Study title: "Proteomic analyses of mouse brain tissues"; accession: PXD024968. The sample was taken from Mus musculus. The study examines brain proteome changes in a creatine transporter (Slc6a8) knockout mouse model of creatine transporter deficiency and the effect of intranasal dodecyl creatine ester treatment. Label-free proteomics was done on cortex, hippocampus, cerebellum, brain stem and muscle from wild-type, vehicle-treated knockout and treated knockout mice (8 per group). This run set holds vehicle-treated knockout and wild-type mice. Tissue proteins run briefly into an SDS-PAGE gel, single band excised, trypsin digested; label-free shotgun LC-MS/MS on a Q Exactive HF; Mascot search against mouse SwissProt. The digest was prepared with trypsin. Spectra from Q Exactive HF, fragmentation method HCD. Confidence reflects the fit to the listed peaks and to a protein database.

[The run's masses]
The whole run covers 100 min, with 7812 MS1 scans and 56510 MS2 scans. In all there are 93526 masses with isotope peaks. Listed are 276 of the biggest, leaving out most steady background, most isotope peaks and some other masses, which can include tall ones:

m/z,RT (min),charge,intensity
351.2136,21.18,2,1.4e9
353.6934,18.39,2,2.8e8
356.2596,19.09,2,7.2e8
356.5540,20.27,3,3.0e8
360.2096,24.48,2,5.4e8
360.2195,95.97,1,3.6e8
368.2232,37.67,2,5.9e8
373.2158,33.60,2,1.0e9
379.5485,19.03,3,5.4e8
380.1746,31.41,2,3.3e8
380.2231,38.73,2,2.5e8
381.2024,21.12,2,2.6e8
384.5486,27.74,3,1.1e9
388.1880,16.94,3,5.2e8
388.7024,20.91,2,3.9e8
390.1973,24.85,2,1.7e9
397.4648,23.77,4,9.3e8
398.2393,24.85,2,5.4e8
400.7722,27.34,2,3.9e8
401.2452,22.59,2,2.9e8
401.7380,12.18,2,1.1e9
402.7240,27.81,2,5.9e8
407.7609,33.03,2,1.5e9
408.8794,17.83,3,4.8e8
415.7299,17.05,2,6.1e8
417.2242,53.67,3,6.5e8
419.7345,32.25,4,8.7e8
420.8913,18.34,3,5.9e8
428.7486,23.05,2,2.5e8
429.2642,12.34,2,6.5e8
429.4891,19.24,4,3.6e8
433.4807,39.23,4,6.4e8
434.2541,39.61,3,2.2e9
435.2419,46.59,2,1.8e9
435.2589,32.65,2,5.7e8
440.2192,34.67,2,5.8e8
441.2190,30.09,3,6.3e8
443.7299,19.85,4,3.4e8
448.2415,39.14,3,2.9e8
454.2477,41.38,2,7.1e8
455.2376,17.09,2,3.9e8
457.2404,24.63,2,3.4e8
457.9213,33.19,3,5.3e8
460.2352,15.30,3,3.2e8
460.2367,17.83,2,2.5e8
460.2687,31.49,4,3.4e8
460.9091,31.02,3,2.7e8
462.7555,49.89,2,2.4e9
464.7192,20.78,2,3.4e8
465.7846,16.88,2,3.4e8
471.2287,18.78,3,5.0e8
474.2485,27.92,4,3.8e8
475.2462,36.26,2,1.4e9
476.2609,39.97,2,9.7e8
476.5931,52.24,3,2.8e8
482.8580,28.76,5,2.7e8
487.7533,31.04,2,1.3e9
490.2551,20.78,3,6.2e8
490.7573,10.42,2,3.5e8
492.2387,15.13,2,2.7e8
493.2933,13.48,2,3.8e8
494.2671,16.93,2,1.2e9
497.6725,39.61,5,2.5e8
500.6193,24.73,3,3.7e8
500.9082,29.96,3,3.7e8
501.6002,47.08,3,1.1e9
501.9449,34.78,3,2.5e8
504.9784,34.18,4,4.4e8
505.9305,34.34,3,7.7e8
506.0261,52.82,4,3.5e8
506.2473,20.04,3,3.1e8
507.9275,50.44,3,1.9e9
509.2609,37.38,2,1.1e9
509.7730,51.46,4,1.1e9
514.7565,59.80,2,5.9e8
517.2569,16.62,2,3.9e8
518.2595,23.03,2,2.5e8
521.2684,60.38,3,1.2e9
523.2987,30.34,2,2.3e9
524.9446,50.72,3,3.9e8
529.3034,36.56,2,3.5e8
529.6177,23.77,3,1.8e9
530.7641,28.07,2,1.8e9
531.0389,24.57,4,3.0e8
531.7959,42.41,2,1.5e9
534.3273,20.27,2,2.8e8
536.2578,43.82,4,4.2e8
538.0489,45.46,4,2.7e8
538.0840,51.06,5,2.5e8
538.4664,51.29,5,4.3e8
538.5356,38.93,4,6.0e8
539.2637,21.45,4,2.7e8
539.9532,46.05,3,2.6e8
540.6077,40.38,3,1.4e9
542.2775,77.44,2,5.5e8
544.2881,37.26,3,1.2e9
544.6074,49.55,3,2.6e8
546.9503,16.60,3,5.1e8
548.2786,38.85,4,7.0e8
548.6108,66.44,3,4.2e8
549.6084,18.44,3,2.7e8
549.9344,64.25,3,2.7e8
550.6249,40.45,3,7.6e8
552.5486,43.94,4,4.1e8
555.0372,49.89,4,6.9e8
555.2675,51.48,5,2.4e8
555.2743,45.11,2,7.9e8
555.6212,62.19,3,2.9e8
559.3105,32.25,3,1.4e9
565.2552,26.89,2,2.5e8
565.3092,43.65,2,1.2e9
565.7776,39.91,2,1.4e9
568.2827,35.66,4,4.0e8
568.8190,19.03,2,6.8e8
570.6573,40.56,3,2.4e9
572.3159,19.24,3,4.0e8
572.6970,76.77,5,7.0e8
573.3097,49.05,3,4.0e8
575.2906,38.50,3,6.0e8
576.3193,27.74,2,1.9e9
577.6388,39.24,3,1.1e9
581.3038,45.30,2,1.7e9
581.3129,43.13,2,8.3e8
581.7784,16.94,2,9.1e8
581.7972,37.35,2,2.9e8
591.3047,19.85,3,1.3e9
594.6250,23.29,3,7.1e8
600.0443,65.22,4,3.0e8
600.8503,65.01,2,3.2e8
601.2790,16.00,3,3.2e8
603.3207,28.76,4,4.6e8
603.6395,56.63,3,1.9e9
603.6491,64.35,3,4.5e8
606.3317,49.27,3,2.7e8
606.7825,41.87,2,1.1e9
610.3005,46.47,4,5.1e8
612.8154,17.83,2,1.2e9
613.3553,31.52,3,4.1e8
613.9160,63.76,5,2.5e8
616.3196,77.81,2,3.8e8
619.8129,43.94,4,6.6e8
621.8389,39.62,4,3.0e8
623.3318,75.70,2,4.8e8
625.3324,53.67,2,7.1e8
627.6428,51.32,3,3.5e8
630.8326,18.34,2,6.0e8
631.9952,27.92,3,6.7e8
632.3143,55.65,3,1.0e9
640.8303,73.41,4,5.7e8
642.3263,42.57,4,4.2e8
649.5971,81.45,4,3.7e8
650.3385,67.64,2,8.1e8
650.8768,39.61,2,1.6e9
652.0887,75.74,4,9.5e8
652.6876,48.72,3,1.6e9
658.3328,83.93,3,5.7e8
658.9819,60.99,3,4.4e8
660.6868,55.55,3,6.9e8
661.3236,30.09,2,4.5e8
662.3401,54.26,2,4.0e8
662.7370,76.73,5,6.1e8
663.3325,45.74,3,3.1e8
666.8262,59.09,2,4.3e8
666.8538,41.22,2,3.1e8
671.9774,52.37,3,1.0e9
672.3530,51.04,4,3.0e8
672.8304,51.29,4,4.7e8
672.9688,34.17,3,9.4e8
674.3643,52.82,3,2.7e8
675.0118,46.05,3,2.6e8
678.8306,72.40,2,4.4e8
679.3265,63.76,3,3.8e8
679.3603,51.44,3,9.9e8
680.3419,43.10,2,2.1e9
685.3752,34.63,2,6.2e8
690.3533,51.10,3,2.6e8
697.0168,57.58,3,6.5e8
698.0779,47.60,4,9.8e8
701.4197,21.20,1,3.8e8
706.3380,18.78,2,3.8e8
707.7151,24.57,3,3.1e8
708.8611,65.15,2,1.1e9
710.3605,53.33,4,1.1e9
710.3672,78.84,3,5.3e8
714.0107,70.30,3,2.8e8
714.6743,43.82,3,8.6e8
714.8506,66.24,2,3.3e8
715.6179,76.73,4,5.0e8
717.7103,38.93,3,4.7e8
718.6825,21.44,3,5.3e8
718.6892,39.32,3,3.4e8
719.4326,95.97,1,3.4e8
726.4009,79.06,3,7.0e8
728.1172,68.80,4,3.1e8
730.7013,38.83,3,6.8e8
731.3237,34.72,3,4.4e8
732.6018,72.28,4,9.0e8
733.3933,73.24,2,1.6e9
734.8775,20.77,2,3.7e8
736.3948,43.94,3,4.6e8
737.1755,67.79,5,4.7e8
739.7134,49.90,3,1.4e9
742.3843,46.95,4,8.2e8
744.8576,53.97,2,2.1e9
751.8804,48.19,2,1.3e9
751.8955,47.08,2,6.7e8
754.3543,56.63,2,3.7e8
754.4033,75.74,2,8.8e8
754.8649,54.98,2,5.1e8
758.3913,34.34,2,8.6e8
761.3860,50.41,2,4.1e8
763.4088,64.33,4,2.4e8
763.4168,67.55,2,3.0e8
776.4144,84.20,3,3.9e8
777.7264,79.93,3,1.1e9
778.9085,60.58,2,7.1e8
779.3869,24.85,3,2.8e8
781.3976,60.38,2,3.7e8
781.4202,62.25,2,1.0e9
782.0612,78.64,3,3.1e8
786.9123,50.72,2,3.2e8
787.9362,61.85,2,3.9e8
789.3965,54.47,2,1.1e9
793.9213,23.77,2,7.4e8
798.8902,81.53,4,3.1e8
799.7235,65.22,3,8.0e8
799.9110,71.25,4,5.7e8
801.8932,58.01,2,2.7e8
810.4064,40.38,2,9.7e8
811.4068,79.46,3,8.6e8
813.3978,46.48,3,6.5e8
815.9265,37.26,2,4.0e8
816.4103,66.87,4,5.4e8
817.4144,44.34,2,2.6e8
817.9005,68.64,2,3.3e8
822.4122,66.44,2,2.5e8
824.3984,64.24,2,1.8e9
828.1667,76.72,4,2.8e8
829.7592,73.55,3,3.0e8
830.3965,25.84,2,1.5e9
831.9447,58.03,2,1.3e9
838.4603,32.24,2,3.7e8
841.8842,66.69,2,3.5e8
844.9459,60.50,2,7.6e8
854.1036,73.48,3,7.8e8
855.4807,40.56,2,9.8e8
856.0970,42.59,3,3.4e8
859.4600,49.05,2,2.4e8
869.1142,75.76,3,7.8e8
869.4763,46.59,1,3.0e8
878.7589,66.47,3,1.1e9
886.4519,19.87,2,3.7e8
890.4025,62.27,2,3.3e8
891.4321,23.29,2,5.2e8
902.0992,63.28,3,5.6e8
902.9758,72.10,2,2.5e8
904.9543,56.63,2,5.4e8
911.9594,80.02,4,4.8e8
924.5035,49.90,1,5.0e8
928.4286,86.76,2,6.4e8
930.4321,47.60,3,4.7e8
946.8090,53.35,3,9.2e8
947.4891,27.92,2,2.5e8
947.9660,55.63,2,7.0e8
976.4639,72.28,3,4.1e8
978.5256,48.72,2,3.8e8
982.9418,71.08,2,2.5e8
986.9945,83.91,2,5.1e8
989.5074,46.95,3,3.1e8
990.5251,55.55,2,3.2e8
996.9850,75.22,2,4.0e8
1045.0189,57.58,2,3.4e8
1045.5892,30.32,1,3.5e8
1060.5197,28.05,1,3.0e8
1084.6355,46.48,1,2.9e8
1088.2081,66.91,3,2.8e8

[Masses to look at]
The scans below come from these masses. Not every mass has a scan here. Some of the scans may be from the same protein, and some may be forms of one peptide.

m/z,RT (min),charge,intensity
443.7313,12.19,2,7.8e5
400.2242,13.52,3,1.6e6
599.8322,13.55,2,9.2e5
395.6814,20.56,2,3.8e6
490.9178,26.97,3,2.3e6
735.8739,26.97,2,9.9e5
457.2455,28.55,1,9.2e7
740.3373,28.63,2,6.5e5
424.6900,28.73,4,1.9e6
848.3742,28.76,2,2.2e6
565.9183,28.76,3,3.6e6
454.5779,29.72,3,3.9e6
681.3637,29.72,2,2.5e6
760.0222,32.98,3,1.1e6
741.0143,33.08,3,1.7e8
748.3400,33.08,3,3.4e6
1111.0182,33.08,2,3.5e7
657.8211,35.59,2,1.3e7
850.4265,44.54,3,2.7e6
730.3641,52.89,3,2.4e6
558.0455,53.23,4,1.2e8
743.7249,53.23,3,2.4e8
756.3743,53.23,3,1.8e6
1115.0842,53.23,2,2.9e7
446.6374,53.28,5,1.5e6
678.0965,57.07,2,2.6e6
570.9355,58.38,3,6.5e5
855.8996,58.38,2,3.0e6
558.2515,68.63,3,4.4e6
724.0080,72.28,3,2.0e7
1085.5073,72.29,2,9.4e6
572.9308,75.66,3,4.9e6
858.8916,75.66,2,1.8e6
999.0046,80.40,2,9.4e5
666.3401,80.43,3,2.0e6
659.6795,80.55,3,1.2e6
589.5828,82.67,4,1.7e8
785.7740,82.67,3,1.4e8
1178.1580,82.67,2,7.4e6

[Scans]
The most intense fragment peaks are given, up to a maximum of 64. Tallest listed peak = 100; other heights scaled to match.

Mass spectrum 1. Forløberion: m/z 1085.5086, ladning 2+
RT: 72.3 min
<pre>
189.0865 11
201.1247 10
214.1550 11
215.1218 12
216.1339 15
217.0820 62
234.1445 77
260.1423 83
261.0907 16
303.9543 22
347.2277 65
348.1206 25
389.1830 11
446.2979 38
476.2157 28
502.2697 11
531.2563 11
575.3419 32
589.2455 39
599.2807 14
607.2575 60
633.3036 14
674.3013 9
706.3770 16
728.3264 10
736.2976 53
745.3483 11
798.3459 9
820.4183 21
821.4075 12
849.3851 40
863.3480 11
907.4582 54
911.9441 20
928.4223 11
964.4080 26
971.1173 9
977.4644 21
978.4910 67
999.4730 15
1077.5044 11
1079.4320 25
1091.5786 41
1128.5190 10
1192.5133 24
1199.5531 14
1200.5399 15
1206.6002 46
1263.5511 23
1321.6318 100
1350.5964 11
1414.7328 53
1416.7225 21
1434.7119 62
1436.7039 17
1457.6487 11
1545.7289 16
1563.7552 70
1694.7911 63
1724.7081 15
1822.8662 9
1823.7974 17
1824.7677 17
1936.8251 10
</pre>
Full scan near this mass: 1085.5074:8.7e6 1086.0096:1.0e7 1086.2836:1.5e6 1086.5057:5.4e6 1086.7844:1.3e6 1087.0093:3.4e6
Proposed peptides:
- SEMKMEIDDLASNMEVISK	99%
Fragment ions:
a2: 189.0865
internal-IS: 201.1247
y2-18: 216.1339
b2: 217.0820
y2: 234.1445
internal-MK: 260.1423
internal-EM: 261.0907
y3: 347.2277
b3: 348.1206
internal-EMK: 389.1830
y4: 446.2979
b4: 476.2157
internal-KMEI: 502.2697
y5: 575.3419
b5-18: 589.2455
b5: 607.2575
y6: 706.3770
b6: 736.2976
b14(2+): 798.3459
y7: 820.4183
b7: 849.3851
y8: 907.4582
y16(2+): 911.9441
b8: 964.4080
y17(2+): 977.4644
y9: 978.4910
b9: 1079.4320
y10: 1091.5786
b10: 1192.5133
y11: 1206.6002
b11: 1263.5511
y12: 1321.6318
b12: 1350.5964
y13-18: 1416.7225
y13: 1434.7119
y14-18: 1545.7289
y14: 1563.7552
y15: 1694.7911
b15: 1724.7081
y16: 1822.8662
b16: 1823.7974

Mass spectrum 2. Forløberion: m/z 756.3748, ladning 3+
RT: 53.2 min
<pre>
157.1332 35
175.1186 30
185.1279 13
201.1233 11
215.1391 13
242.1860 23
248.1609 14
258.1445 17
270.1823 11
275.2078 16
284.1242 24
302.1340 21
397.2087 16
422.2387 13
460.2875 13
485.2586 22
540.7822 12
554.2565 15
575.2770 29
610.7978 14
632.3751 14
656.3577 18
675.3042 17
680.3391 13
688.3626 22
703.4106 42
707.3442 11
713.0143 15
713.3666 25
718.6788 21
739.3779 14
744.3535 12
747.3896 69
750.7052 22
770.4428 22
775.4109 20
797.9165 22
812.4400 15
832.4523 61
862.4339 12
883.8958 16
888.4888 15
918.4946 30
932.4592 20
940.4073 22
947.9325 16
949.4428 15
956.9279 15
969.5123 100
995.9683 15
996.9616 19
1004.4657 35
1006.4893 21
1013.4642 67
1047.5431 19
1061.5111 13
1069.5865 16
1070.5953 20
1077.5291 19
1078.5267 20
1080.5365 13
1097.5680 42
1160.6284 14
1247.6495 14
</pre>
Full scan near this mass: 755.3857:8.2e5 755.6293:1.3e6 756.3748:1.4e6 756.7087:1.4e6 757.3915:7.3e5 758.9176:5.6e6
Proposed peptides:
- IKLEQQVDDLEGSLEQEKK with a calcium ion in place of two protons (+37.947 Da) (unlocalised)	40%
- none of these	60%
Fragment ions:
b2: 242.1860
y4-17(2+): 258.1445
y2: 275.2078
y7-18(2+): 422.2387
b9(2+): 554.2565
b10(2+): 610.7978
b11(2+): 675.3042
y18(3+): 718.6788
precursor-17(3+): 750.7052
y8: 918.4946
y16-18(2+): 947.9325
y16(2+): 956.9279
b17(2+): 996.9616
y17-18(2+): 1004.4657
y17(2+): 1013.4642
y9: 1047.5431
y18(2+): 1077.5291
y10: 1160.6284

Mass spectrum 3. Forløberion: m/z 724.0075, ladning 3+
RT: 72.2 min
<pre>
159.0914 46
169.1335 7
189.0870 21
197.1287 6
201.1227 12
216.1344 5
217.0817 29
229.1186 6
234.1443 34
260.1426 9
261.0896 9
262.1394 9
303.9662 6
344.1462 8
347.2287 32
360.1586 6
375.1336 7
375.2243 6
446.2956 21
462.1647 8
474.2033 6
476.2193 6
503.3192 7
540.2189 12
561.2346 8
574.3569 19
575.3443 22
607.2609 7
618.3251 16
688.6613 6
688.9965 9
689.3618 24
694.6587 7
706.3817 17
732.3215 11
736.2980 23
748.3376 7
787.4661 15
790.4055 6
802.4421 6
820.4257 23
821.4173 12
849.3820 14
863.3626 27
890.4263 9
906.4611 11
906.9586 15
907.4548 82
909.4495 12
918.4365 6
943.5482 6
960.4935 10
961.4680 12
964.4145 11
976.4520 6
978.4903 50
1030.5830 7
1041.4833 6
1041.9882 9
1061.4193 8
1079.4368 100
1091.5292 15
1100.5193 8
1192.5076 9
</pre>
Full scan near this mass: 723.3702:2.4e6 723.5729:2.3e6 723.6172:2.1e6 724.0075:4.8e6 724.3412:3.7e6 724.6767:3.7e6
The same neutral mass as scan 1, in a different charge state and at about the same time. Recurring here: that scan's y2, y3, y4, y5, y6, y7, y8 and y9.
Proposed peptides:
- SEMKMEIDDLASNMEVISK	99%
Fragment ions:
a2: 189.0870
internal-IS: 201.1227
y2-18: 216.1344
b2: 217.0817
internal-ID: 229.1186
y2: 234.1443
internal-MK: 260.1426
internal-EM: 261.0896
internal-IDD: 344.1462
y3: 347.2287
internal-MEV: 360.1586
internal-NME: 375.1336
y4: 446.2956
internal-SNME: 462.1647
b8-17(2+): 474.2033
b4: 476.2193
b9(2+): 540.2189
y5: 575.3443
b5: 607.2609
y6-17: 689.3618
y6: 706.3817
b6: 736.2980
y7: 820.4257
b7: 849.3820
y8-17: 890.4263
y8: 907.4548
y9-18: 960.4935
y9-17: 961.4680
b8: 964.4145
y9: 978.4903
y18(2+): 1041.9882
b9-18: 1061.4193
b9: 1079.4368
b10: 1192.5076

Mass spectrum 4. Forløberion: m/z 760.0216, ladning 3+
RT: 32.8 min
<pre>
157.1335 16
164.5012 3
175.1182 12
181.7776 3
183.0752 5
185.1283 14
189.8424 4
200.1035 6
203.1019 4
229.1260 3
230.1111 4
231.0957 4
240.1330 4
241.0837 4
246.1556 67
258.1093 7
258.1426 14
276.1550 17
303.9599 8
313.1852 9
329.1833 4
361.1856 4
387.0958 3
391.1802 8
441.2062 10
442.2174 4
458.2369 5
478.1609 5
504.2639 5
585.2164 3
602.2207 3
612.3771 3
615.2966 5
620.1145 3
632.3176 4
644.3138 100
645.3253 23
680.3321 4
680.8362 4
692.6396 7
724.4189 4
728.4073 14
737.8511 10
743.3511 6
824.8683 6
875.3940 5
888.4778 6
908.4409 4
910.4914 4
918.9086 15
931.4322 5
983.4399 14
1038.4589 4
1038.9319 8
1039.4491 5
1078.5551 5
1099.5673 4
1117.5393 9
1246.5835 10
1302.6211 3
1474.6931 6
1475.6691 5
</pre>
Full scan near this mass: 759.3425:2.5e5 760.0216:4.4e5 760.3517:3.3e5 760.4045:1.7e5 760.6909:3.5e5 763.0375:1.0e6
Proposed peptides:
- LAQESTM(cam)DVENDKQQLDEK	70%
- none of these	30%
Fragment ions:
a2: 157.1335
b2: 185.1283
y2-18: 258.1426
y2: 276.1550
b3: 313.1852
y3: 391.1802
y4: 504.2639
y5-17: 615.2966
y5: 632.3176
y6-17: 743.3511
y13(2+): 824.8683
y14(2+): 875.3940
y7: 888.4778
y15(2+): 918.9086
y16(2+): 983.4399
y17-18(2+): 1038.4589
y17-17(2+): 1038.9319
y9: 1117.5393
y10: 1246.5835

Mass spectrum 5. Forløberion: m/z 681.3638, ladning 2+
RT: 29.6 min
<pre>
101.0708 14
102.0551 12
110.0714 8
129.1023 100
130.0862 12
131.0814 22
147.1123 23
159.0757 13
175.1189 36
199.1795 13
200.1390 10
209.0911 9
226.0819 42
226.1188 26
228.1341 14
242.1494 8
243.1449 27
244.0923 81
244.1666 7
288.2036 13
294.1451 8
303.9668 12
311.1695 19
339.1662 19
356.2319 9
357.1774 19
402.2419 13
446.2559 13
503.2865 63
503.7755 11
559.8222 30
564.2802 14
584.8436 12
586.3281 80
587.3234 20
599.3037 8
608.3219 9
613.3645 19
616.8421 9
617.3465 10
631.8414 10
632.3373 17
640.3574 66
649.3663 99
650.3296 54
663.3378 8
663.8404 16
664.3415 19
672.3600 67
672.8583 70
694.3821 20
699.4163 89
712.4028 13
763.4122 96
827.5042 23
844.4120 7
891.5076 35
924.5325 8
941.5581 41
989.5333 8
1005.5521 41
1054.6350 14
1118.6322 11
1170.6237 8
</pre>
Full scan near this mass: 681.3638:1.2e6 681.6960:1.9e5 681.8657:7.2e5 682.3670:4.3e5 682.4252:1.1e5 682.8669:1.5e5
Proposed peptides:
- ENLNKLM(ox)TNLR	99%
Fragment ions:
a1: 102.0551
y1: 175.1189
internal-NL-28: 200.1390
b2-18: 226.0819
internal-NL: 228.1341
internal-NK: 243.1449
b2: 244.0923
y2: 288.2036
b3-18: 339.1662
internal-LNK: 356.2319
b3: 357.1774
y3: 402.2419
y7(2+): 446.2559
y4: 503.2865
y9(2+): 559.8222
y10-64(2+): 584.8436
y5-64: 586.3281
y10-17(2+): 608.3219
y10(2+): 616.8421
y10(2+)+i: 617.3465
precursor-64(2+): 649.3663
y5: 650.3296
precursor-18(2+): 672.3600
precursor-17(2+): 672.8583
b6-18: 694.3821
y6-64: 699.4163
b6: 712.4028
y6: 763.4122
y7-64: 827.5042
y7: 891.5076
y8-64: 941.5581
y8: 1005.5521
y9-64: 1054.6350
y9: 1118.6322

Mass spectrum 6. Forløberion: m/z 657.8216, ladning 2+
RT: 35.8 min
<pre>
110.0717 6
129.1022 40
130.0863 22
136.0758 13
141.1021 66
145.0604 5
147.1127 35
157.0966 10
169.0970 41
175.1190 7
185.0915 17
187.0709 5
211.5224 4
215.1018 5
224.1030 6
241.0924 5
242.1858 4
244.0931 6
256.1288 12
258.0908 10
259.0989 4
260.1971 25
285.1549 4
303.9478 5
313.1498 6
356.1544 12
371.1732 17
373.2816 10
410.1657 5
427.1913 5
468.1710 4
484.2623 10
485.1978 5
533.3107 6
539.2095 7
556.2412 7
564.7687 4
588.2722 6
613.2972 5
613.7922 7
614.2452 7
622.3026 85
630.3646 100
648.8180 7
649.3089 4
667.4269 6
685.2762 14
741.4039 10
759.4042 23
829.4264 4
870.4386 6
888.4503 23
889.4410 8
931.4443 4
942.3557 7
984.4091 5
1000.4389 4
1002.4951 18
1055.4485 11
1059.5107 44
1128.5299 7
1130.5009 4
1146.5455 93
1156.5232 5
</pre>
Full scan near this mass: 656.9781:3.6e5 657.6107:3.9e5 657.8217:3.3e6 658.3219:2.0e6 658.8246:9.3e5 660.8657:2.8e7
Proposed peptides:
- APSGNEEPC(cam)LLK	99%
Fragment ions:
y1-18: 129.1022
y1-17: 130.0863
a2: 141.1021
internal-SG: 145.0604
y1: 147.1127
internal-PS-28: 157.0966
b2: 169.0970
internal-PS: 185.0915
y2-18: 242.1858
internal-NE: 244.0931
b3: 256.1288
internal-PC(cam): 258.0908
y2: 260.1971
a4: 285.1549
b4: 313.1498
internal-PSGN: 356.1544
internal-PC(cam)L: 371.1732
y3: 373.2816
b5-17: 410.1657
b5: 427.1913
internal-PSGNE: 485.1978
y4: 533.3107
b6-17: 539.2095
b6: 556.2412
y10-18(2+): 564.7687
y11-18(2+): 613.2972
y11-17(2+): 613.7922
internal-PSGNEE: 614.2452
y11(2+): 622.3026
y5: 630.3646
precursor-18(2+): 648.8180
precursor-17(2+): 649.3089
b7: 685.2762
y6-18: 741.4039
y6: 759.4042
y7-18: 870.4386
y7: 888.4503
b9: 942.3557
y8: 1002.4951
b10: 1055.4485
y9: 1059.5107
y10-18: 1128.5299
y10: 1146.5455

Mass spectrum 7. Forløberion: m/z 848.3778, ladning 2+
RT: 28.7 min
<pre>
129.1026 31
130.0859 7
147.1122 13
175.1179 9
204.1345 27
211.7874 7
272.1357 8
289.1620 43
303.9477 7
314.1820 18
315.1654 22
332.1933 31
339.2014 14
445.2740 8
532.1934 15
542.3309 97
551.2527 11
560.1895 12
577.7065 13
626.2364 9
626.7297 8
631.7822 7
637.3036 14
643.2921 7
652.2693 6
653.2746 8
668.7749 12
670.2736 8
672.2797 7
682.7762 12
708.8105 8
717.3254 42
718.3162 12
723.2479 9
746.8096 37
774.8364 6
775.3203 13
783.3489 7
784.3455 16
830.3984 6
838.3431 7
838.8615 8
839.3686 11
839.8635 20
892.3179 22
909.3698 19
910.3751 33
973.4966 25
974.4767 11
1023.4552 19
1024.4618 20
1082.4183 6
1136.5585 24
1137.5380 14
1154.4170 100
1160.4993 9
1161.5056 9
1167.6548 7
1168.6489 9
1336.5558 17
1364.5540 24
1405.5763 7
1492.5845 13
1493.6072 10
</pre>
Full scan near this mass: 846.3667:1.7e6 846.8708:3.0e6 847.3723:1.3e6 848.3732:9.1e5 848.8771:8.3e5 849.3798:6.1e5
Proposed peptides:
- FDC(cam)HYC(cam)RDPLQGK	90%
Fragment ions:
y1-18: 129.1026
y1-17: 130.0859
y1: 147.1122
y2: 204.1345
internal-RD: 272.1357
y3-18: 314.1820
y3-17: 315.1654
y3: 332.1933
internal-PLQ: 339.2014
y4: 445.2740
a4: 532.1934
y5: 542.3309
b4: 560.1895
b8(2+): 577.7065
b9(2+): 626.2364
y10(2+): 637.3036
b10(2+): 682.7762
y11-17(2+): 708.8105
y11(2+): 717.3254
b5: 723.2479
b11(2+): 746.8096
y12(2+): 774.8364
b12(2+): 775.3203
precursor-18(2+): 839.3686
precursor-17(2+): 839.8635
y8: 973.4966
y9: 1136.5585
b8: 1154.4170
a10: 1336.5558
b10: 1364.5540
b11: 1492.5845

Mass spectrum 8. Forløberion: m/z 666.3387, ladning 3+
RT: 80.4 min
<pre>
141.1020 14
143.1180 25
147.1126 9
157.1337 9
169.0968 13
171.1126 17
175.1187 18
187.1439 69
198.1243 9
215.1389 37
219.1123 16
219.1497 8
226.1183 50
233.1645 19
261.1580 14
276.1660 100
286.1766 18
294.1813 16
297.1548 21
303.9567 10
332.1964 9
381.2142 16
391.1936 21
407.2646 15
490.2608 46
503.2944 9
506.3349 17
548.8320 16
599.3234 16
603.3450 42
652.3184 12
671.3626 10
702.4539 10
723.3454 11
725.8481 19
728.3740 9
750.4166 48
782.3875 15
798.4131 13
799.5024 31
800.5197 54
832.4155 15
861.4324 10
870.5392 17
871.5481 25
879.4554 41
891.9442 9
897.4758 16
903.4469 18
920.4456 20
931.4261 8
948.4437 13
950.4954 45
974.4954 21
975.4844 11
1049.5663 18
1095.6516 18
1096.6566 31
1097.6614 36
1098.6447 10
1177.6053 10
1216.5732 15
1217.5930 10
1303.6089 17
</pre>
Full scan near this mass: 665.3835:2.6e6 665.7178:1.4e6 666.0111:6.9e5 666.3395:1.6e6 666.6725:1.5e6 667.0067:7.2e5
Proposed peptides:
- GLSEGQTFQVAEFIVDTR	99%
Fragment ions:
a2: 143.1180
b2: 171.1126
y1: 175.1187
y2: 276.1660
y3: 391.1936
y4: 490.2608
y5: 603.3450
y6: 750.4166
y7: 879.4554
a9: 920.4456
b9: 948.4437
y8: 950.4954
y9: 1049.5663

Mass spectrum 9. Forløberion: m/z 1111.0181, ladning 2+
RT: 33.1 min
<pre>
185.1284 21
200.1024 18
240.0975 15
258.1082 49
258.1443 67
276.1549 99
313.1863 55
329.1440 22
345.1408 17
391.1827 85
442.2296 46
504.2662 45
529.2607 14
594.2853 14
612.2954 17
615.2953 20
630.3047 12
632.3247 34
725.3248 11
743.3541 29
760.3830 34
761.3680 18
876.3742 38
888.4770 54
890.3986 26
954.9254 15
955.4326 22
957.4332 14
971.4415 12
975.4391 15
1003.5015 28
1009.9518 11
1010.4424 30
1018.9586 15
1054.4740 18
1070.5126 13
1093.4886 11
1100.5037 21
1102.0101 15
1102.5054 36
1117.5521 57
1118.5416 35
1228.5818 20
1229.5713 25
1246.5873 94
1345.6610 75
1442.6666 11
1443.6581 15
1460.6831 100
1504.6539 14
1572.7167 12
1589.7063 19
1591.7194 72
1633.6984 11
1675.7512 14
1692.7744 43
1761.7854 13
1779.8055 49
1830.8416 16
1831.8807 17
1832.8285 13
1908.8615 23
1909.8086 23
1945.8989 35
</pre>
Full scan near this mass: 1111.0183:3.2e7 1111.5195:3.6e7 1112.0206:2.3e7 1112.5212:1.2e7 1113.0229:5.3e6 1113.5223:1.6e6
Proposed peptides:
- LAQESTMDVENDKQQLDEK	99%
Fragment ions:
b2: 185.1284
internal-AQ: 200.1024
internal-QE-18: 240.0975
internal-QE: 258.1082
y2-18: 258.1443
y2: 276.1549
b3: 313.1863
internal-AQE: 329.1440
internal-QES: 345.1408
y3: 391.1827
b4: 442.2296
y4: 504.2662
b5: 529.2607
b6-18: 612.2954
y5-17: 615.2953
b6: 630.3047
y5: 632.3247
y6: 760.3830
b8: 876.3742
y7: 888.4770
y15(2+): 890.3986
y16(2+): 954.9254
y16(2+)+i: 955.4326
b9-18: 957.4332
b9: 975.4391
y8: 1003.5015
y17-18(2+): 1009.9518
y17-17(2+): 1010.4424
y17(2+): 1018.9586
y18(2+): 1054.4740
precursor-18(2+): 1102.0101
precursor-17(2+): 1102.5054
y9: 1117.5521
y10-18: 1228.5818
y10-17: 1229.5713
y10: 1246.5873
y11: 1345.6610
y12-18: 1442.6666
y12-18+i: 1443.6581
y12: 1460.6831
b14: 1589.7063
y13: 1591.7194
y14-17: 1675.7512
y14: 1692.7744
y15-18: 1761.7854
y15: 1779.8055
b16: 1830.8416
y16: 1908.8615

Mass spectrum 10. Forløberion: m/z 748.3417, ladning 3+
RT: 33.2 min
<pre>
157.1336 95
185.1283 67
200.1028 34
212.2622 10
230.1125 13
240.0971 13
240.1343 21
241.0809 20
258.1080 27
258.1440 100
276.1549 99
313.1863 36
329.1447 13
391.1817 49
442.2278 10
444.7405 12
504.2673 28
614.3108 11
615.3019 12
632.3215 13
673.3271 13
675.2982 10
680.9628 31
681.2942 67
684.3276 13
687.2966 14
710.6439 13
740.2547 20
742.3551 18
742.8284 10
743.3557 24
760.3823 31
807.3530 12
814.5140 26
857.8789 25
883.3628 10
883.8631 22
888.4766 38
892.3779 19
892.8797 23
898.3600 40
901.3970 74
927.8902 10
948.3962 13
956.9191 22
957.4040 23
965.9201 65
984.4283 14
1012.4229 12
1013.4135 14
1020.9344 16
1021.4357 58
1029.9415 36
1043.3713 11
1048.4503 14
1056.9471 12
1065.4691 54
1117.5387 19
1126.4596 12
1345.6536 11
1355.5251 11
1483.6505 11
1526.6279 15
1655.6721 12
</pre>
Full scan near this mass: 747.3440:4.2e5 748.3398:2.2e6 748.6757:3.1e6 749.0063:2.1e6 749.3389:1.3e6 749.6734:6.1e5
Proposed peptides: unidentified

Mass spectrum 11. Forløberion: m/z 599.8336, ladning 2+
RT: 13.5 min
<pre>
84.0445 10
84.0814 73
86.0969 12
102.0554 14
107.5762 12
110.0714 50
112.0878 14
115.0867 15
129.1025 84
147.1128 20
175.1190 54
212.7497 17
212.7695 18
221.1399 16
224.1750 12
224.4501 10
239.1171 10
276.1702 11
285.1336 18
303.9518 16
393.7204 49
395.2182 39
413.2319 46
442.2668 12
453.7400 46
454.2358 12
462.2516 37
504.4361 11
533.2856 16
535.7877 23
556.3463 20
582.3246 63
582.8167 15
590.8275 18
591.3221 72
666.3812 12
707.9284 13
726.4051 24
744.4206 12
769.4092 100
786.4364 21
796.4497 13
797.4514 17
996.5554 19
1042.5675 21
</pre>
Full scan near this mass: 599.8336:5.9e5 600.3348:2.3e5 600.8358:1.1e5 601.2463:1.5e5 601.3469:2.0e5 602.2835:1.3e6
Proposed peptides:
- KFHPRPNFR	99%
Fragment ions:
imm. K-17: 84.0814
imm. H: 110.0714
imm. R-17: 112.0878
y1: 175.1190
b2: 276.1702
internal-FH: 285.1336
y6(2+): 393.7204
b3-18: 395.2182
b3: 413.2319
y7-17(2+): 453.7400
y7(2+): 462.2516
y4: 533.2856
y8(2+): 535.7877
precursor-18(2+): 590.8275
precursor-17(2+): 591.3221
b5: 666.3812
y6-17: 769.4092
y6: 786.4364

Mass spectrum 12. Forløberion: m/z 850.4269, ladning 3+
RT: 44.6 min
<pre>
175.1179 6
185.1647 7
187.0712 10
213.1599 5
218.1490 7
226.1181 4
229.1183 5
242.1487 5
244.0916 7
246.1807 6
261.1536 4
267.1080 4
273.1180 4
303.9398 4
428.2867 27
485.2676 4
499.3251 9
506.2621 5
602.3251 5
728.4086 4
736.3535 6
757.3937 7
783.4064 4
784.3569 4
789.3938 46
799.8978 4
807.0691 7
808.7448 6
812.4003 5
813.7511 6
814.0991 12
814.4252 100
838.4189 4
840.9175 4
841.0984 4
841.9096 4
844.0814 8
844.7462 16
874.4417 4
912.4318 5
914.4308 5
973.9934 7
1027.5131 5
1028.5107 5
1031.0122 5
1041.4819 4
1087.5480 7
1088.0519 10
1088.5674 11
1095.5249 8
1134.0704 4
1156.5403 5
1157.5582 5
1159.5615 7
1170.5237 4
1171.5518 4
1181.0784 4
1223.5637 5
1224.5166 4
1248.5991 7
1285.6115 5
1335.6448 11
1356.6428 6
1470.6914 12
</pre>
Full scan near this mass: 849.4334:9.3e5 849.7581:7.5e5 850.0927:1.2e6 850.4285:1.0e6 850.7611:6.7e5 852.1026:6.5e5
Proposed peptides:
- DAGEGGLSLAVEGPSKAEITC(cam)KDNK isolated at M+3	70%
- none of these	30%
Fragment ions:
b2: 187.0712
b3: 244.0916
y2: 261.1536
y15(2+): 838.4189
y18(2+): 973.9934
y21(2+): 1087.5480
y21(2+)+i: 1088.0519
b13: 1156.5403

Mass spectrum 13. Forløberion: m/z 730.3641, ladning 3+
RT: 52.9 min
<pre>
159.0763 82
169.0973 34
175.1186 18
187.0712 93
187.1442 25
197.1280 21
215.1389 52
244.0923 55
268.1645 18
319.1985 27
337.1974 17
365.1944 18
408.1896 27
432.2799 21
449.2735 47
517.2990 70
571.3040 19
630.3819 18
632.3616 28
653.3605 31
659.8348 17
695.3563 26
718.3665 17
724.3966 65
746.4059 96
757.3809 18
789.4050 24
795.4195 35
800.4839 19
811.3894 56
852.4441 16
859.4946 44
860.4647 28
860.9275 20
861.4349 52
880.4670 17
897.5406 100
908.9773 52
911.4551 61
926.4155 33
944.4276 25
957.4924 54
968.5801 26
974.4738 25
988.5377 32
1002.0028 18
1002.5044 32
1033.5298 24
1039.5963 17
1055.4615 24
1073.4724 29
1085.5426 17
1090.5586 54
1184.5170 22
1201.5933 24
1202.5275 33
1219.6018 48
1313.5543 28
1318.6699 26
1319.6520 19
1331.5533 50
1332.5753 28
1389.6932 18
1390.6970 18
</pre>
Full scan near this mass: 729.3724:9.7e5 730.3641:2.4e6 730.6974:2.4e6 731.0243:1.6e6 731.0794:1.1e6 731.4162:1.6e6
Proposed peptides:
- DAGEGGLSLAVEGPSKAEITC(cam)K	99%
Fragment ions:
a2: 159.0763
b2: 187.0712
b3: 244.0923
y3: 408.1896
y12(2+): 659.8348
y13(2+): 695.3563
y15(2+): 795.4195
y17(2+): 880.4670
y18(2+): 908.9773
y20(2+): 1002.0028
y20(2+)+i: 1002.5044
y9: 1033.5298
y10: 1090.5586
y11-18: 1201.5933
y11: 1219.6018
y12: 1318.6699
y13: 1389.6932
y13+i: 1390.6970
Probable second peptide in the scan: APSTTIPKENLAAPAVLPVSSK, 3+, precursor 731.08. Ions: b2 169.0973, y5 517.2990, b6 571.3040, y6 630.3819, y8 800.4839, y9 897.5406, y10 968.5801

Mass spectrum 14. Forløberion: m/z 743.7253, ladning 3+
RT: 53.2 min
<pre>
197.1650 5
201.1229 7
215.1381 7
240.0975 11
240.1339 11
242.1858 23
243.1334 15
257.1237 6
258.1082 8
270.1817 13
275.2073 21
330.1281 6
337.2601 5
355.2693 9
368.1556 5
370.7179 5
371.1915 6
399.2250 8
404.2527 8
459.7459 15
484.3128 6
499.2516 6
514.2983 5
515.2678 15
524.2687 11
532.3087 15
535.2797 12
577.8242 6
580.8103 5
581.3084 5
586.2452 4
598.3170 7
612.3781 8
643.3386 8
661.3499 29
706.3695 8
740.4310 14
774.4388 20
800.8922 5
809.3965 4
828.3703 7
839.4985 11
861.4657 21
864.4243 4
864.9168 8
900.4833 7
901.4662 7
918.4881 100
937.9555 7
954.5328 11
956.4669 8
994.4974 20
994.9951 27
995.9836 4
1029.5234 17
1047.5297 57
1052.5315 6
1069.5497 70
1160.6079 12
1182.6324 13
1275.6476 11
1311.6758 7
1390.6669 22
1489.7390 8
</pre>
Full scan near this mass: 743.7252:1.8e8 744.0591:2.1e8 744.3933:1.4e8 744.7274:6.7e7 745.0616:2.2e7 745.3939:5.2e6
Proposed peptides:
- IKLEQQVDDLEGSLEQEKK	99%
Fragment ions:
internal-SL: 201.1229
internal-LE-28: 215.1381
internal-EQ-18: 240.0975
b2: 242.1858
internal-LE: 243.1334
internal-QQ: 257.1237
internal-EQ: 258.1082
y2: 275.2073
internal-VDD: 330.1281
b3-18: 337.2601
b3: 355.2693
b6(2+): 370.7179
internal-LEQ: 371.1915
y3: 404.2527
y8(2+): 459.7459
b4: 484.3128
internal-LEQQ: 499.2516
y4-18: 514.2983
y9-18(2+): 515.2678
y9(2+): 524.2687
y4: 532.3087
b9(2+): 535.2797
y10(2+): 580.8103
y10(2+)+i: 581.3084
y5-18: 643.3386
y5: 661.3499
b6: 740.4310
y6: 774.4388
y14-17(2+): 800.8922
y14(2+): 809.3965
b7: 839.4985
y7: 861.4657
y15-18(2+): 864.4243
y15-17(2+): 864.9168
y8-18: 900.4833
y8-17: 901.4662
y8: 918.4881
y16(2+): 937.9555
b8: 954.5328
y17(2+): 994.4974
y17(2+)+i: 994.9951
y9-18: 1029.5234
y9: 1047.5297
b9-17: 1052.5315
b9: 1069.5497
y10: 1160.6079
b10: 1182.6324
y11: 1275.6476
b11: 1311.6758
y12: 1390.6669
y13: 1489.7390

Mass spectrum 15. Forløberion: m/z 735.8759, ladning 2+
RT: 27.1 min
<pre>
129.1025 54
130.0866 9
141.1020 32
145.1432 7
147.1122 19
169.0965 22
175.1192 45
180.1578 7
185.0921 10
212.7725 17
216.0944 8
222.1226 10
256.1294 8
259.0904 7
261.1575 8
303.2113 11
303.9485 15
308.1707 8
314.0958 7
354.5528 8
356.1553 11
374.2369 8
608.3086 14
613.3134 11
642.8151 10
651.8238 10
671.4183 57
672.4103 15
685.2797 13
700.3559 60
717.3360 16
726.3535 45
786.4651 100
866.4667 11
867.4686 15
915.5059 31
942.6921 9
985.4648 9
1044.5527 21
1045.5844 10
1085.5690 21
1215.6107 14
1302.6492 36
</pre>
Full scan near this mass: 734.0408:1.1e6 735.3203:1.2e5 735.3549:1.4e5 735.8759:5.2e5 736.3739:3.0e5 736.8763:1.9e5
Compared with scan 6, this peptide measures about 156.11 Da heavier. Shared peaks include that scan's b2, b3 and b7. Shifted by that mass: that scan's y5 to 786.4651 (y6 here), y6 to 915.5059 (y7 here), y7 to 1044.5527 (y8 here), y9 to 1215.6107 (y10 here), y10 to 1302.6492 (y11 here).
Proposed peptides:
- APSGNEEPC(cam)LLKR	99%
Fragment ions:
a2: 141.1020
b2: 169.0965
y1: 175.1192
internal-PS: 185.0921
b3: 256.1294
internal-EE: 259.0904
y2: 303.2113
internal-PSGN: 356.1553
y10(2+): 608.3086
y11-18(2+): 642.8151
y11(2+): 651.8238
b7: 685.2797
y12(2+): 700.3559
y6: 786.4651
y7: 915.5059
y8: 1044.5527
y10: 1215.6107
y11: 1302.6492

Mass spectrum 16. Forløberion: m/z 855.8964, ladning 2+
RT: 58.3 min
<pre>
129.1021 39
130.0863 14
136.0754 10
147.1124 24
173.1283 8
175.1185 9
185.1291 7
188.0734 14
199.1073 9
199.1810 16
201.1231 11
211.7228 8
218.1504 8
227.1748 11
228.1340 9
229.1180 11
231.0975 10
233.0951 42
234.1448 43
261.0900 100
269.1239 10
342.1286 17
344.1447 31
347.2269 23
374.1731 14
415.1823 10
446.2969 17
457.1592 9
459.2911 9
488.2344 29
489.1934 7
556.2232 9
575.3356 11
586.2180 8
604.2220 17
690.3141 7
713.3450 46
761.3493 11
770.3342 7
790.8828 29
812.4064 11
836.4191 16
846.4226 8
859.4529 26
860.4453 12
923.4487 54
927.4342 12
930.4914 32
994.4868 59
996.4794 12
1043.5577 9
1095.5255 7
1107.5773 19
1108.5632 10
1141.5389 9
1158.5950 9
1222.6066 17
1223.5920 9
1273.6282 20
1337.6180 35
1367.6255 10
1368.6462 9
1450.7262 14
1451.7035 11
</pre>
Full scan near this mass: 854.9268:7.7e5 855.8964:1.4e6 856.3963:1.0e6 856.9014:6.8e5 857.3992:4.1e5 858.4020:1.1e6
Relative to scan 3, this peptide measures about 459.22 Da lighter. The peaks in common include scan 3's y2, y3, y4 and y5.
Proposed peptides:
- MEIDDLASNM(ox)EVISK	99%
Fragment ions:
y1-18: 129.1021
y1-17: 130.0863
y1: 147.1124
internal-IS-28: 173.1283
internal-LA: 185.1291
internal-IS: 201.1231
internal-ID: 229.1180
a2: 233.0951
y2: 234.1448
b2: 261.0900
internal-IDD: 344.1447
y3: 347.2269
b3: 374.1731
internal-DDLA: 415.1823
y4: 446.2969
b4: 489.1934
y5: 575.3356
b5-18: 586.2180
b5: 604.2220
b7-18: 770.3342
y7: 836.4191
y8-64: 859.4529
y8: 923.4487
y9-64: 930.4914
y9: 994.4868
y10: 1107.5773
y11-64: 1158.5950
y11: 1222.6066
y12-64: 1273.6282
y12: 1337.6180
y13: 1450.7262

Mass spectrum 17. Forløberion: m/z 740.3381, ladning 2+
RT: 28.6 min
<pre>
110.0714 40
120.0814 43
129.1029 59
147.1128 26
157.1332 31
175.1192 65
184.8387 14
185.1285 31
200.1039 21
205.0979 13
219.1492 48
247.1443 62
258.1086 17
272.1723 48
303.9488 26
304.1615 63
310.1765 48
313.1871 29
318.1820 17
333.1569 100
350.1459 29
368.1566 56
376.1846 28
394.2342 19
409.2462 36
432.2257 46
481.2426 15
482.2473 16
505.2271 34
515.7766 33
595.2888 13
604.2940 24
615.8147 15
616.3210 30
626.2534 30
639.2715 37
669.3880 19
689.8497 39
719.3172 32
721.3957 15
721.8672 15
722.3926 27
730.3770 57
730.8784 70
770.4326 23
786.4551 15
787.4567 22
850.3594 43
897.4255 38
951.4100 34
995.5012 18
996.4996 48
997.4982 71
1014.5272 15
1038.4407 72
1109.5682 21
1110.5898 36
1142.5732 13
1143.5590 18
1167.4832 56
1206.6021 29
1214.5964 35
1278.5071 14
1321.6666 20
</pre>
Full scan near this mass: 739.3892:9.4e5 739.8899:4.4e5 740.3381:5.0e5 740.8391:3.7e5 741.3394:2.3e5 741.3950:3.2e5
Against scan 9, the neutral mass is about 741.36 Da lighter. Shared peaks include that scan's b2 and b3. Moved by the same mass: scan 9's y7 to 147.1128 (y1 here), y9 to 376.1846 (y3 here), y10 to 505.2271 (y4 here), y11 to 604.2940 (y5 here), y12 to 719.3172 (y6 here).
Proposed peptides:
- LAQESTMDVENDK	99%
Fragment ions:
y1-18: 129.1029
y1: 147.1128
a2: 157.1332
b2: 185.1285
b3: 313.1871
y3: 376.1846
y4: 505.2271
y5: 604.2940
y11-18(2+): 639.2715
y6: 719.3172
y7: 850.3594
y8: 951.4100
y9: 1038.4407
y10: 1167.4832
y11-17: 1278.5071

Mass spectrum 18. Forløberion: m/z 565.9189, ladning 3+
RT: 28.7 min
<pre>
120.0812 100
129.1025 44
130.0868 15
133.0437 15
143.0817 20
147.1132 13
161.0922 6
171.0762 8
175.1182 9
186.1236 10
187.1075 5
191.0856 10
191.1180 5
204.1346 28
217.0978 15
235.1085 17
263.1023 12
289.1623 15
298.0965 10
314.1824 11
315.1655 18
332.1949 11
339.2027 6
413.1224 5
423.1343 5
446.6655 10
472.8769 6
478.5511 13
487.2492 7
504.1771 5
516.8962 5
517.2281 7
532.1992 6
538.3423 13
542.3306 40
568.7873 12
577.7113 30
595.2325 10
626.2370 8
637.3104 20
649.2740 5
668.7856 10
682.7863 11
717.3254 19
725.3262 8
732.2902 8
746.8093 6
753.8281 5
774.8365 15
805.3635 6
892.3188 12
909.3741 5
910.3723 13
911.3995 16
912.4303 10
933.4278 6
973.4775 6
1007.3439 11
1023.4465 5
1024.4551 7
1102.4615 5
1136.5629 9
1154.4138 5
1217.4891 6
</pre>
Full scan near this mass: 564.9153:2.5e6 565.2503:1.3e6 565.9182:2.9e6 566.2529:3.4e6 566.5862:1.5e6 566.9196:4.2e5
The same neutral mass as scan 7, at another charge and at about the same time. The peaks in common include that scan's y1, y2, y3, y5, y9, y10(2+), y11(2+) and y12(2+).
Proposed peptides:
- FDC(cam)HYC(cam)RDPLQGK	99%
Fragment ions:
imm. F: 120.0812
y1-18: 129.1025
y1-17: 130.0868
imm. C(cam): 133.0437
y1: 147.1132
y2-18: 186.1236
y2-17: 187.1075
y2: 204.1346
a2: 235.1085
b2: 263.1023
internal-C(cam)H: 298.0965
y3-18: 314.1824
y3-17: 315.1655
y3: 332.1949
internal-PLQ: 339.2027
internal-DC(cam)H: 413.1224
b3: 423.1343
y11(3+): 478.5511
y8(2+): 487.2492
y12(3+): 516.8962
y12(3+)+i: 517.2281
y5: 542.3306
b8(2+): 577.7113
internal-YC(cam)RD: 595.2325
b9(2+): 626.2370
y10(2+): 637.3104
b10(2+): 682.7863
y11(2+): 717.3254
b11(2+): 746.8093
y12(2+): 774.8365
y9: 1136.5629
b8: 1154.4138

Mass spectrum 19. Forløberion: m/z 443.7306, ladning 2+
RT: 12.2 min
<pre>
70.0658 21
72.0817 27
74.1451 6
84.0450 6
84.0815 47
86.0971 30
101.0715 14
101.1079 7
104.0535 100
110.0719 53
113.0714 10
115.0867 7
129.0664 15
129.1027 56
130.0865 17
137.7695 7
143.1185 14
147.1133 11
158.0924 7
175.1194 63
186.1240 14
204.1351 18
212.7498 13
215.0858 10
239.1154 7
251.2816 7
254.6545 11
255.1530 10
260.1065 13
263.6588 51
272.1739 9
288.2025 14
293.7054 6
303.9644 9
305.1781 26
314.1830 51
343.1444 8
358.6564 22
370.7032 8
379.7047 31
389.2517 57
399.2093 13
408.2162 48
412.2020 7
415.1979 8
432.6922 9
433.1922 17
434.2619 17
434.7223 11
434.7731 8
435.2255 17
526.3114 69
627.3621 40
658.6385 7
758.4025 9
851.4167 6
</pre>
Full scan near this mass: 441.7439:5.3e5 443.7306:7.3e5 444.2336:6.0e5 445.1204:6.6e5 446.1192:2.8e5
Proposed peptides:
- AGMTHTLR	99%
Fragment ions:
imm. L/I: 86.0971
a2: 101.0715
imm. M: 104.0535
imm. H: 110.0719
b2: 129.0664
y1-17: 158.0924
y1: 175.1194
internal-TH: 239.1154
y4-18(2+): 254.6545
b3: 260.1065
y4(2+): 263.6588
y2: 288.2025
y5-18(2+): 305.1781
y5(2+): 314.1830
b4-18: 343.1444
y6-18(2+): 370.7032
y6(2+): 379.7047
y3: 389.2517
y7-18(2+): 399.2093
y7(2+): 408.2162
precursor-18(2+): 434.7223
precursor-17(2+): 435.2255
y4: 526.3114
y5: 627.3621
y6: 758.4025

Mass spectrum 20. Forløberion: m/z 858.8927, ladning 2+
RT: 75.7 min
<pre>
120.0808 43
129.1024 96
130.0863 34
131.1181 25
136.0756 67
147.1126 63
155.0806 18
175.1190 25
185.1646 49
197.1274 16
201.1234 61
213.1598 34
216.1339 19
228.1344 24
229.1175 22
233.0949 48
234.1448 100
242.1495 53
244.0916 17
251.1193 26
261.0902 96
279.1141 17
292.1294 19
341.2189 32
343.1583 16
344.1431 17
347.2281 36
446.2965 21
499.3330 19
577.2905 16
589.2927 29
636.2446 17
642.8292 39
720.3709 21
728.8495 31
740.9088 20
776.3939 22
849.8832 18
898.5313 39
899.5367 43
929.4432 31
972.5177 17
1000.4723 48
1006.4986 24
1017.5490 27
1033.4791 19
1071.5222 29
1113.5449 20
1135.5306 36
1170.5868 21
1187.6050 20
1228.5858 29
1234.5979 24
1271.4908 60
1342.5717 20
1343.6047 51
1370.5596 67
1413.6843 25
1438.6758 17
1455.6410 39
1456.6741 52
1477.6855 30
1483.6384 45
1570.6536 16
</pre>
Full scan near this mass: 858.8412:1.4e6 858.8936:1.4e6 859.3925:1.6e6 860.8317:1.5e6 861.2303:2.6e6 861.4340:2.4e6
Relative to scan 16, this peptide measures about 5.99 Da heavier. Recurring here: that scan's b2, y1, y2, y3 and y4. Moved by the same mass: scan 16's y8 to 929.4432, y9 to 1000.4723, y10 to 1113.5449, y11 to 1228.5858, y12 to 1343.6047.
Proposed peptides:
- MEIDDLASNMEVISK with a sodium ion in place of a proton (+21.982 Da); the site is not settled	90%
Fragment ions:
y1-18: 129.1024
y1-17: 130.0863
y1: 147.1126
internal-VI-28: 185.1646
internal-IS: 201.1234
internal-VI: 213.1598
y2-18: 216.1339
internal-ID: 229.1175
a2: 233.0949
y2: 234.1448
b2: 261.0902
internal-IDD: 344.1431
y3: 347.2281
y4: 446.2965
y13(2+): 728.8495
precursor-18(2+): 849.8832
y8: 929.4432
y9: 1000.4723
y10: 1113.5449
y11: 1228.5858
b11: 1271.4908
y12: 1343.6047
b12: 1370.5596
y13-18: 1438.6758
a13: 1455.6410
y13: 1456.6741
b13: 1483.6384
b14: 1570.6536

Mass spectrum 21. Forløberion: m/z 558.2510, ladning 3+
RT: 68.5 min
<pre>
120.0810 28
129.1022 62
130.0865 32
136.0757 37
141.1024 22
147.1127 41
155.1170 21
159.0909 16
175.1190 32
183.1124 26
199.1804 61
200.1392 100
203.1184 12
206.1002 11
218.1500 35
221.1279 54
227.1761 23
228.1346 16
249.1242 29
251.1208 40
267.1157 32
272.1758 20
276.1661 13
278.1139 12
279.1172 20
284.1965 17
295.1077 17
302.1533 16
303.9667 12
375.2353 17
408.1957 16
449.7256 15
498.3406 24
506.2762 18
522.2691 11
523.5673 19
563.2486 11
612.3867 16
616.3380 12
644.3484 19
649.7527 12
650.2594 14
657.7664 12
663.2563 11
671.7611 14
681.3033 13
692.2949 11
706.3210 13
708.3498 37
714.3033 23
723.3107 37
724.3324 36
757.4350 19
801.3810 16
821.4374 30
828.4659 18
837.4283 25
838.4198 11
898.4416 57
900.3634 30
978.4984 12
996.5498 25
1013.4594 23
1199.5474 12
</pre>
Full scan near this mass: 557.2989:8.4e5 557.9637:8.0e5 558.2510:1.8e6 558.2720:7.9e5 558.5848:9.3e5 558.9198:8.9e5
Proposed peptides:
- NLTEEMAGLDETIAK with a calcium ion in place of two protons (+37.947 Da); the site is not settled	40%
- none of these	60%
Fragment ions:
y1-18: 129.1022
y1-17: 130.0865
y1: 147.1127
a2: 200.1392
y2: 218.1500
b2: 228.1346
y13-18(2+): 714.3033
y13(2+): 723.3107

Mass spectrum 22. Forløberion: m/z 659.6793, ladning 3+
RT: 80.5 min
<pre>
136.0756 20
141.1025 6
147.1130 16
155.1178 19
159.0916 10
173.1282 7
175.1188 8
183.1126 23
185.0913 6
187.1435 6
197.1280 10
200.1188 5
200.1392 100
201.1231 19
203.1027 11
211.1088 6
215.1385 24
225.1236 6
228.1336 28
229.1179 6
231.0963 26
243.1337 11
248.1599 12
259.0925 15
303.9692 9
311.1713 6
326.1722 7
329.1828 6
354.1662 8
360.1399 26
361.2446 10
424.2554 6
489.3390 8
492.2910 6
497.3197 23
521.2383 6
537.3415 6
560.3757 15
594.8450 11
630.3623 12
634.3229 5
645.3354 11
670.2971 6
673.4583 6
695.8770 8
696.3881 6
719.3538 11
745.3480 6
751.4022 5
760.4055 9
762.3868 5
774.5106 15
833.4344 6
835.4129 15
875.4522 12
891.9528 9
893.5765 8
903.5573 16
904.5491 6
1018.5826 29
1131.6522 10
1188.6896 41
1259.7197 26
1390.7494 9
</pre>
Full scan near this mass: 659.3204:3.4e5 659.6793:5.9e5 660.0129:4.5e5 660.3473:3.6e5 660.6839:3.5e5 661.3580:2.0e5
Proposed peptides:
- NLTEEMAGLDETIAKLTK	99%
Fragment ions:
y1: 147.1130
internal-LT-28: 187.1435
internal-LT-18: 197.1280
a2: 200.1392
internal-LD-28: 201.1231
internal-TE-28: 203.1027
b2-17: 211.1088
internal-LT: 215.1385
b2: 228.1336
internal-LD: 229.1179
internal-TE: 231.0963
y2: 248.1599
internal-EE: 259.0925
b3-18: 311.1713
b3: 329.1828
internal-TEE: 360.1399
y3: 361.2446
y4: 489.3390
y5: 560.3757
y11(2+): 594.8450
y12(2+): 630.3623
y6: 673.4583
y13(2+): 695.8770
y14-18(2+): 751.4022
y14(2+): 760.4055
y7: 774.5106
y16(2+): 875.4522
y8: 903.5573
y9: 1018.5826
y10: 1131.6522
y11: 1188.6896
y12: 1259.7197
y13: 1390.7494

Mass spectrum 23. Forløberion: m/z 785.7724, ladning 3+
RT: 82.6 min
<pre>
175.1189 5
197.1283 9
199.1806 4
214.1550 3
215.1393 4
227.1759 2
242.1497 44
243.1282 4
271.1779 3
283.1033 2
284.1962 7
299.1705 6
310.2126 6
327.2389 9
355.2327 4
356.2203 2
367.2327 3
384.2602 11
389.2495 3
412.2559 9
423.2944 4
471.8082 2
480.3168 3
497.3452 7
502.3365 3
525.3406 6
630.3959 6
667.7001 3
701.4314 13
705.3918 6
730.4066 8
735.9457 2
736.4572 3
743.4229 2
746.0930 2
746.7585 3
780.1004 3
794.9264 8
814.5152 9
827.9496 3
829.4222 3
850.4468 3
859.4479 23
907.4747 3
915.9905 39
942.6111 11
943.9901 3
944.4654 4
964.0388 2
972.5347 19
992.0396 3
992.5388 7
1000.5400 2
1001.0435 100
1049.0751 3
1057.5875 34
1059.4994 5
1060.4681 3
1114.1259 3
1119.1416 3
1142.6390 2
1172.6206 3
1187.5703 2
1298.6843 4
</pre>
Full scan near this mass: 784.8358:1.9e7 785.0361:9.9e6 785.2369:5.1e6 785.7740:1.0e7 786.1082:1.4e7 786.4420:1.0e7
Proposed peptides:
- AGLLGLLEEMRDDKLAQLITR	99%
Fragment ions:
y1: 175.1189
internal-IT-18: 197.1283
internal-LL-28: 199.1806
a3: 214.1550
internal-IT: 215.1393
internal-LL: 227.1759
b3: 242.1497
internal-GLL: 284.1962
a4: 327.2389
b4: 355.2327
internal-LLE: 356.2203
a5: 384.2602
y3: 389.2495
b5: 412.2559
y8(2+): 471.8082
a6: 497.3452
y4: 502.3365
b6: 525.3406
y5: 630.3959
y6: 701.4314
y18(3+): 705.3918
y12(2+): 730.4066
precursor-17(3+): 780.1004
y13(2+): 794.9264
y7: 814.5152
b15(2+): 827.9496
y14-18(2+): 850.4468
y14(2+): 859.4479
y15-17(2+): 907.4747
y15(2+): 915.9905
y8: 942.6111
y16(2+): 972.5347
y17-18(2+): 992.0396
y17-17(2+): 992.5388
y17(2+): 1001.0435
y18-17(2+): 1049.0751
y18(2+): 1057.5875
y19(2+): 1114.1259
y20(2+): 1142.6390
b12: 1298.6843

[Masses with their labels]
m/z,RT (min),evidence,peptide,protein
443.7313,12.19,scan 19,AGMTHTLR,Rpl3l
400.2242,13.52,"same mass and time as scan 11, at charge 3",KFHPRPNFR,Flnc
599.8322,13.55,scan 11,KFHPRPNFR,Flnc
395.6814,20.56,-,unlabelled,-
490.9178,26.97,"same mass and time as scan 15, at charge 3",APSGNEEPC(cam)LLKR,Flnc
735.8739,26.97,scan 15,APSGNEEPC(cam)LLKR,Flnc
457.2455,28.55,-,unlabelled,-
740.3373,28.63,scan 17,LAQESTMDVENDK,Myh1
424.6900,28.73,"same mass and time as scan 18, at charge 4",FDC(cam)HYC(cam)RDPLQGK,Fhl1
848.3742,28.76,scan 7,FDC(cam)HYC(cam)RDPLQGK,Fhl1
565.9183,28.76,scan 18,FDC(cam)HYC(cam)RDPLQGK,Fhl1
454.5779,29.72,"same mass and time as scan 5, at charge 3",ENLNKLM(ox)TNLR,Myh1 (or a close relative)
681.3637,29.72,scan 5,ENLNKLM(ox)TNLR,Myh1 (or a close relative)
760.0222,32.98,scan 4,LAQESTM(cam)DVENDKQQLDEK (uncertain),"Myh1, if the peptide is right"
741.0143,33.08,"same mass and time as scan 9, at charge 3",LAQESTMDVENDKQQLDEK,Myh1
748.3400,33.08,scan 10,unlabelled,-
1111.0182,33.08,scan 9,LAQESTMDVENDKQQLDEK,Myh1
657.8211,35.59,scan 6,APSGNEEPC(cam)LLK,Flnc
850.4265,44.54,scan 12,DAGEGGLSLAVEGPSKAEITC(cam)KDNK isolated at M+3 (uncertain),"Flnc, if the peptide is right"
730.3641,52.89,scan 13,DAGEGGLSLAVEGPSKAEITC(cam)K,Flnc
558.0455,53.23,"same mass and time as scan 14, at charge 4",IKLEQQVDDLEGSLEQEKK,Myh1 (or a close relative)
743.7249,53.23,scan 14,IKLEQQVDDLEGSLEQEKK,Myh1 (or a close relative)
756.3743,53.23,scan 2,"IKLEQQVDDLEGSLEQEKK, carrying a calcium ion in place of two protons (+37.947 Da) at an undetermined site (only a guess)","Myh1 (or a close relative), if the peptide is right"
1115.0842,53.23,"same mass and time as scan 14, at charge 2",IKLEQQVDDLEGSLEQEKK,Myh1 (or a close relative)
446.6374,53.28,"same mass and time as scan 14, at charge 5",IKLEQQVDDLEGSLEQEKK,Myh1 (or a close relative)
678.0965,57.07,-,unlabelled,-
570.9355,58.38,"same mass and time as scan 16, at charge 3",MEIDDLASNM(ox)EVISK,Myh1
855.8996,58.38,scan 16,MEIDDLASNM(ox)EVISK,Myh1
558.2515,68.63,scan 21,NLTEEMAGLDETIAK with a calcium ion in place of two protons (+37.947 Da) (unlocalised) (only a guess),"Myh1 (or a close relative), if the peptide is right"
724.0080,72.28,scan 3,SEMKMEIDDLASNMEVISK,Myh1
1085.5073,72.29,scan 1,SEMKMEIDDLASNMEVISK,Myh1
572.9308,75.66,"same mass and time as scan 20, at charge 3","MEIDDLASNMEVISK and a sodium ion in place of a proton (+21.982 Da), position not fixed by the fragments",Myh1
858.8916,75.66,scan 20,"MEIDDLASNMEVISK, carrying a sodium ion in place of a proton (+21.982 Da) at an undetermined site",Myh1
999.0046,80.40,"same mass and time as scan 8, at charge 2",GLSEGQTFQVAEFIVDTR,Flnc
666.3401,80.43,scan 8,GLSEGQTFQVAEFIVDTR,Flnc
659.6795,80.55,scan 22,NLTEEMAGLDETIAKLTK,Myh1 (or a close relative)
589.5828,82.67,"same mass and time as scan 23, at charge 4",AGLLGLLEEMRDDKLAQLITR,Myh1 (or a close relative)
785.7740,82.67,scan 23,AGLLGLLEEMRDDKLAQLITR,Myh1 (or a close relative)
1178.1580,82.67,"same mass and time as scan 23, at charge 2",AGLLGLLEEMRDDKLAQLITR,Myh1 (or a close relative)

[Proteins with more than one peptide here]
- Scans 1, 3, 5, 9, 14, 16, 17, 20, 22 and 23: 8 peptides of Myosin-1 (Myh1, Q5SX40). These scans cover residues 660-670, 774-794, 984-1001, 1032-1050, 1068-1086 and 1229-1247 of its 1942 residues. 4 of the peptides could also come from a close relative. Scans 2, 4 and 21 may belong here too.
- Scans 6, 8, 11, 13 and 15: 5 peptides of Filamin-C (Flnc, Q8VHX6). These scans cover residues 86-94, 1887-1908, 1984-1996 and 2051-2068 of its 2726 residues. Scan 12 may belong here too.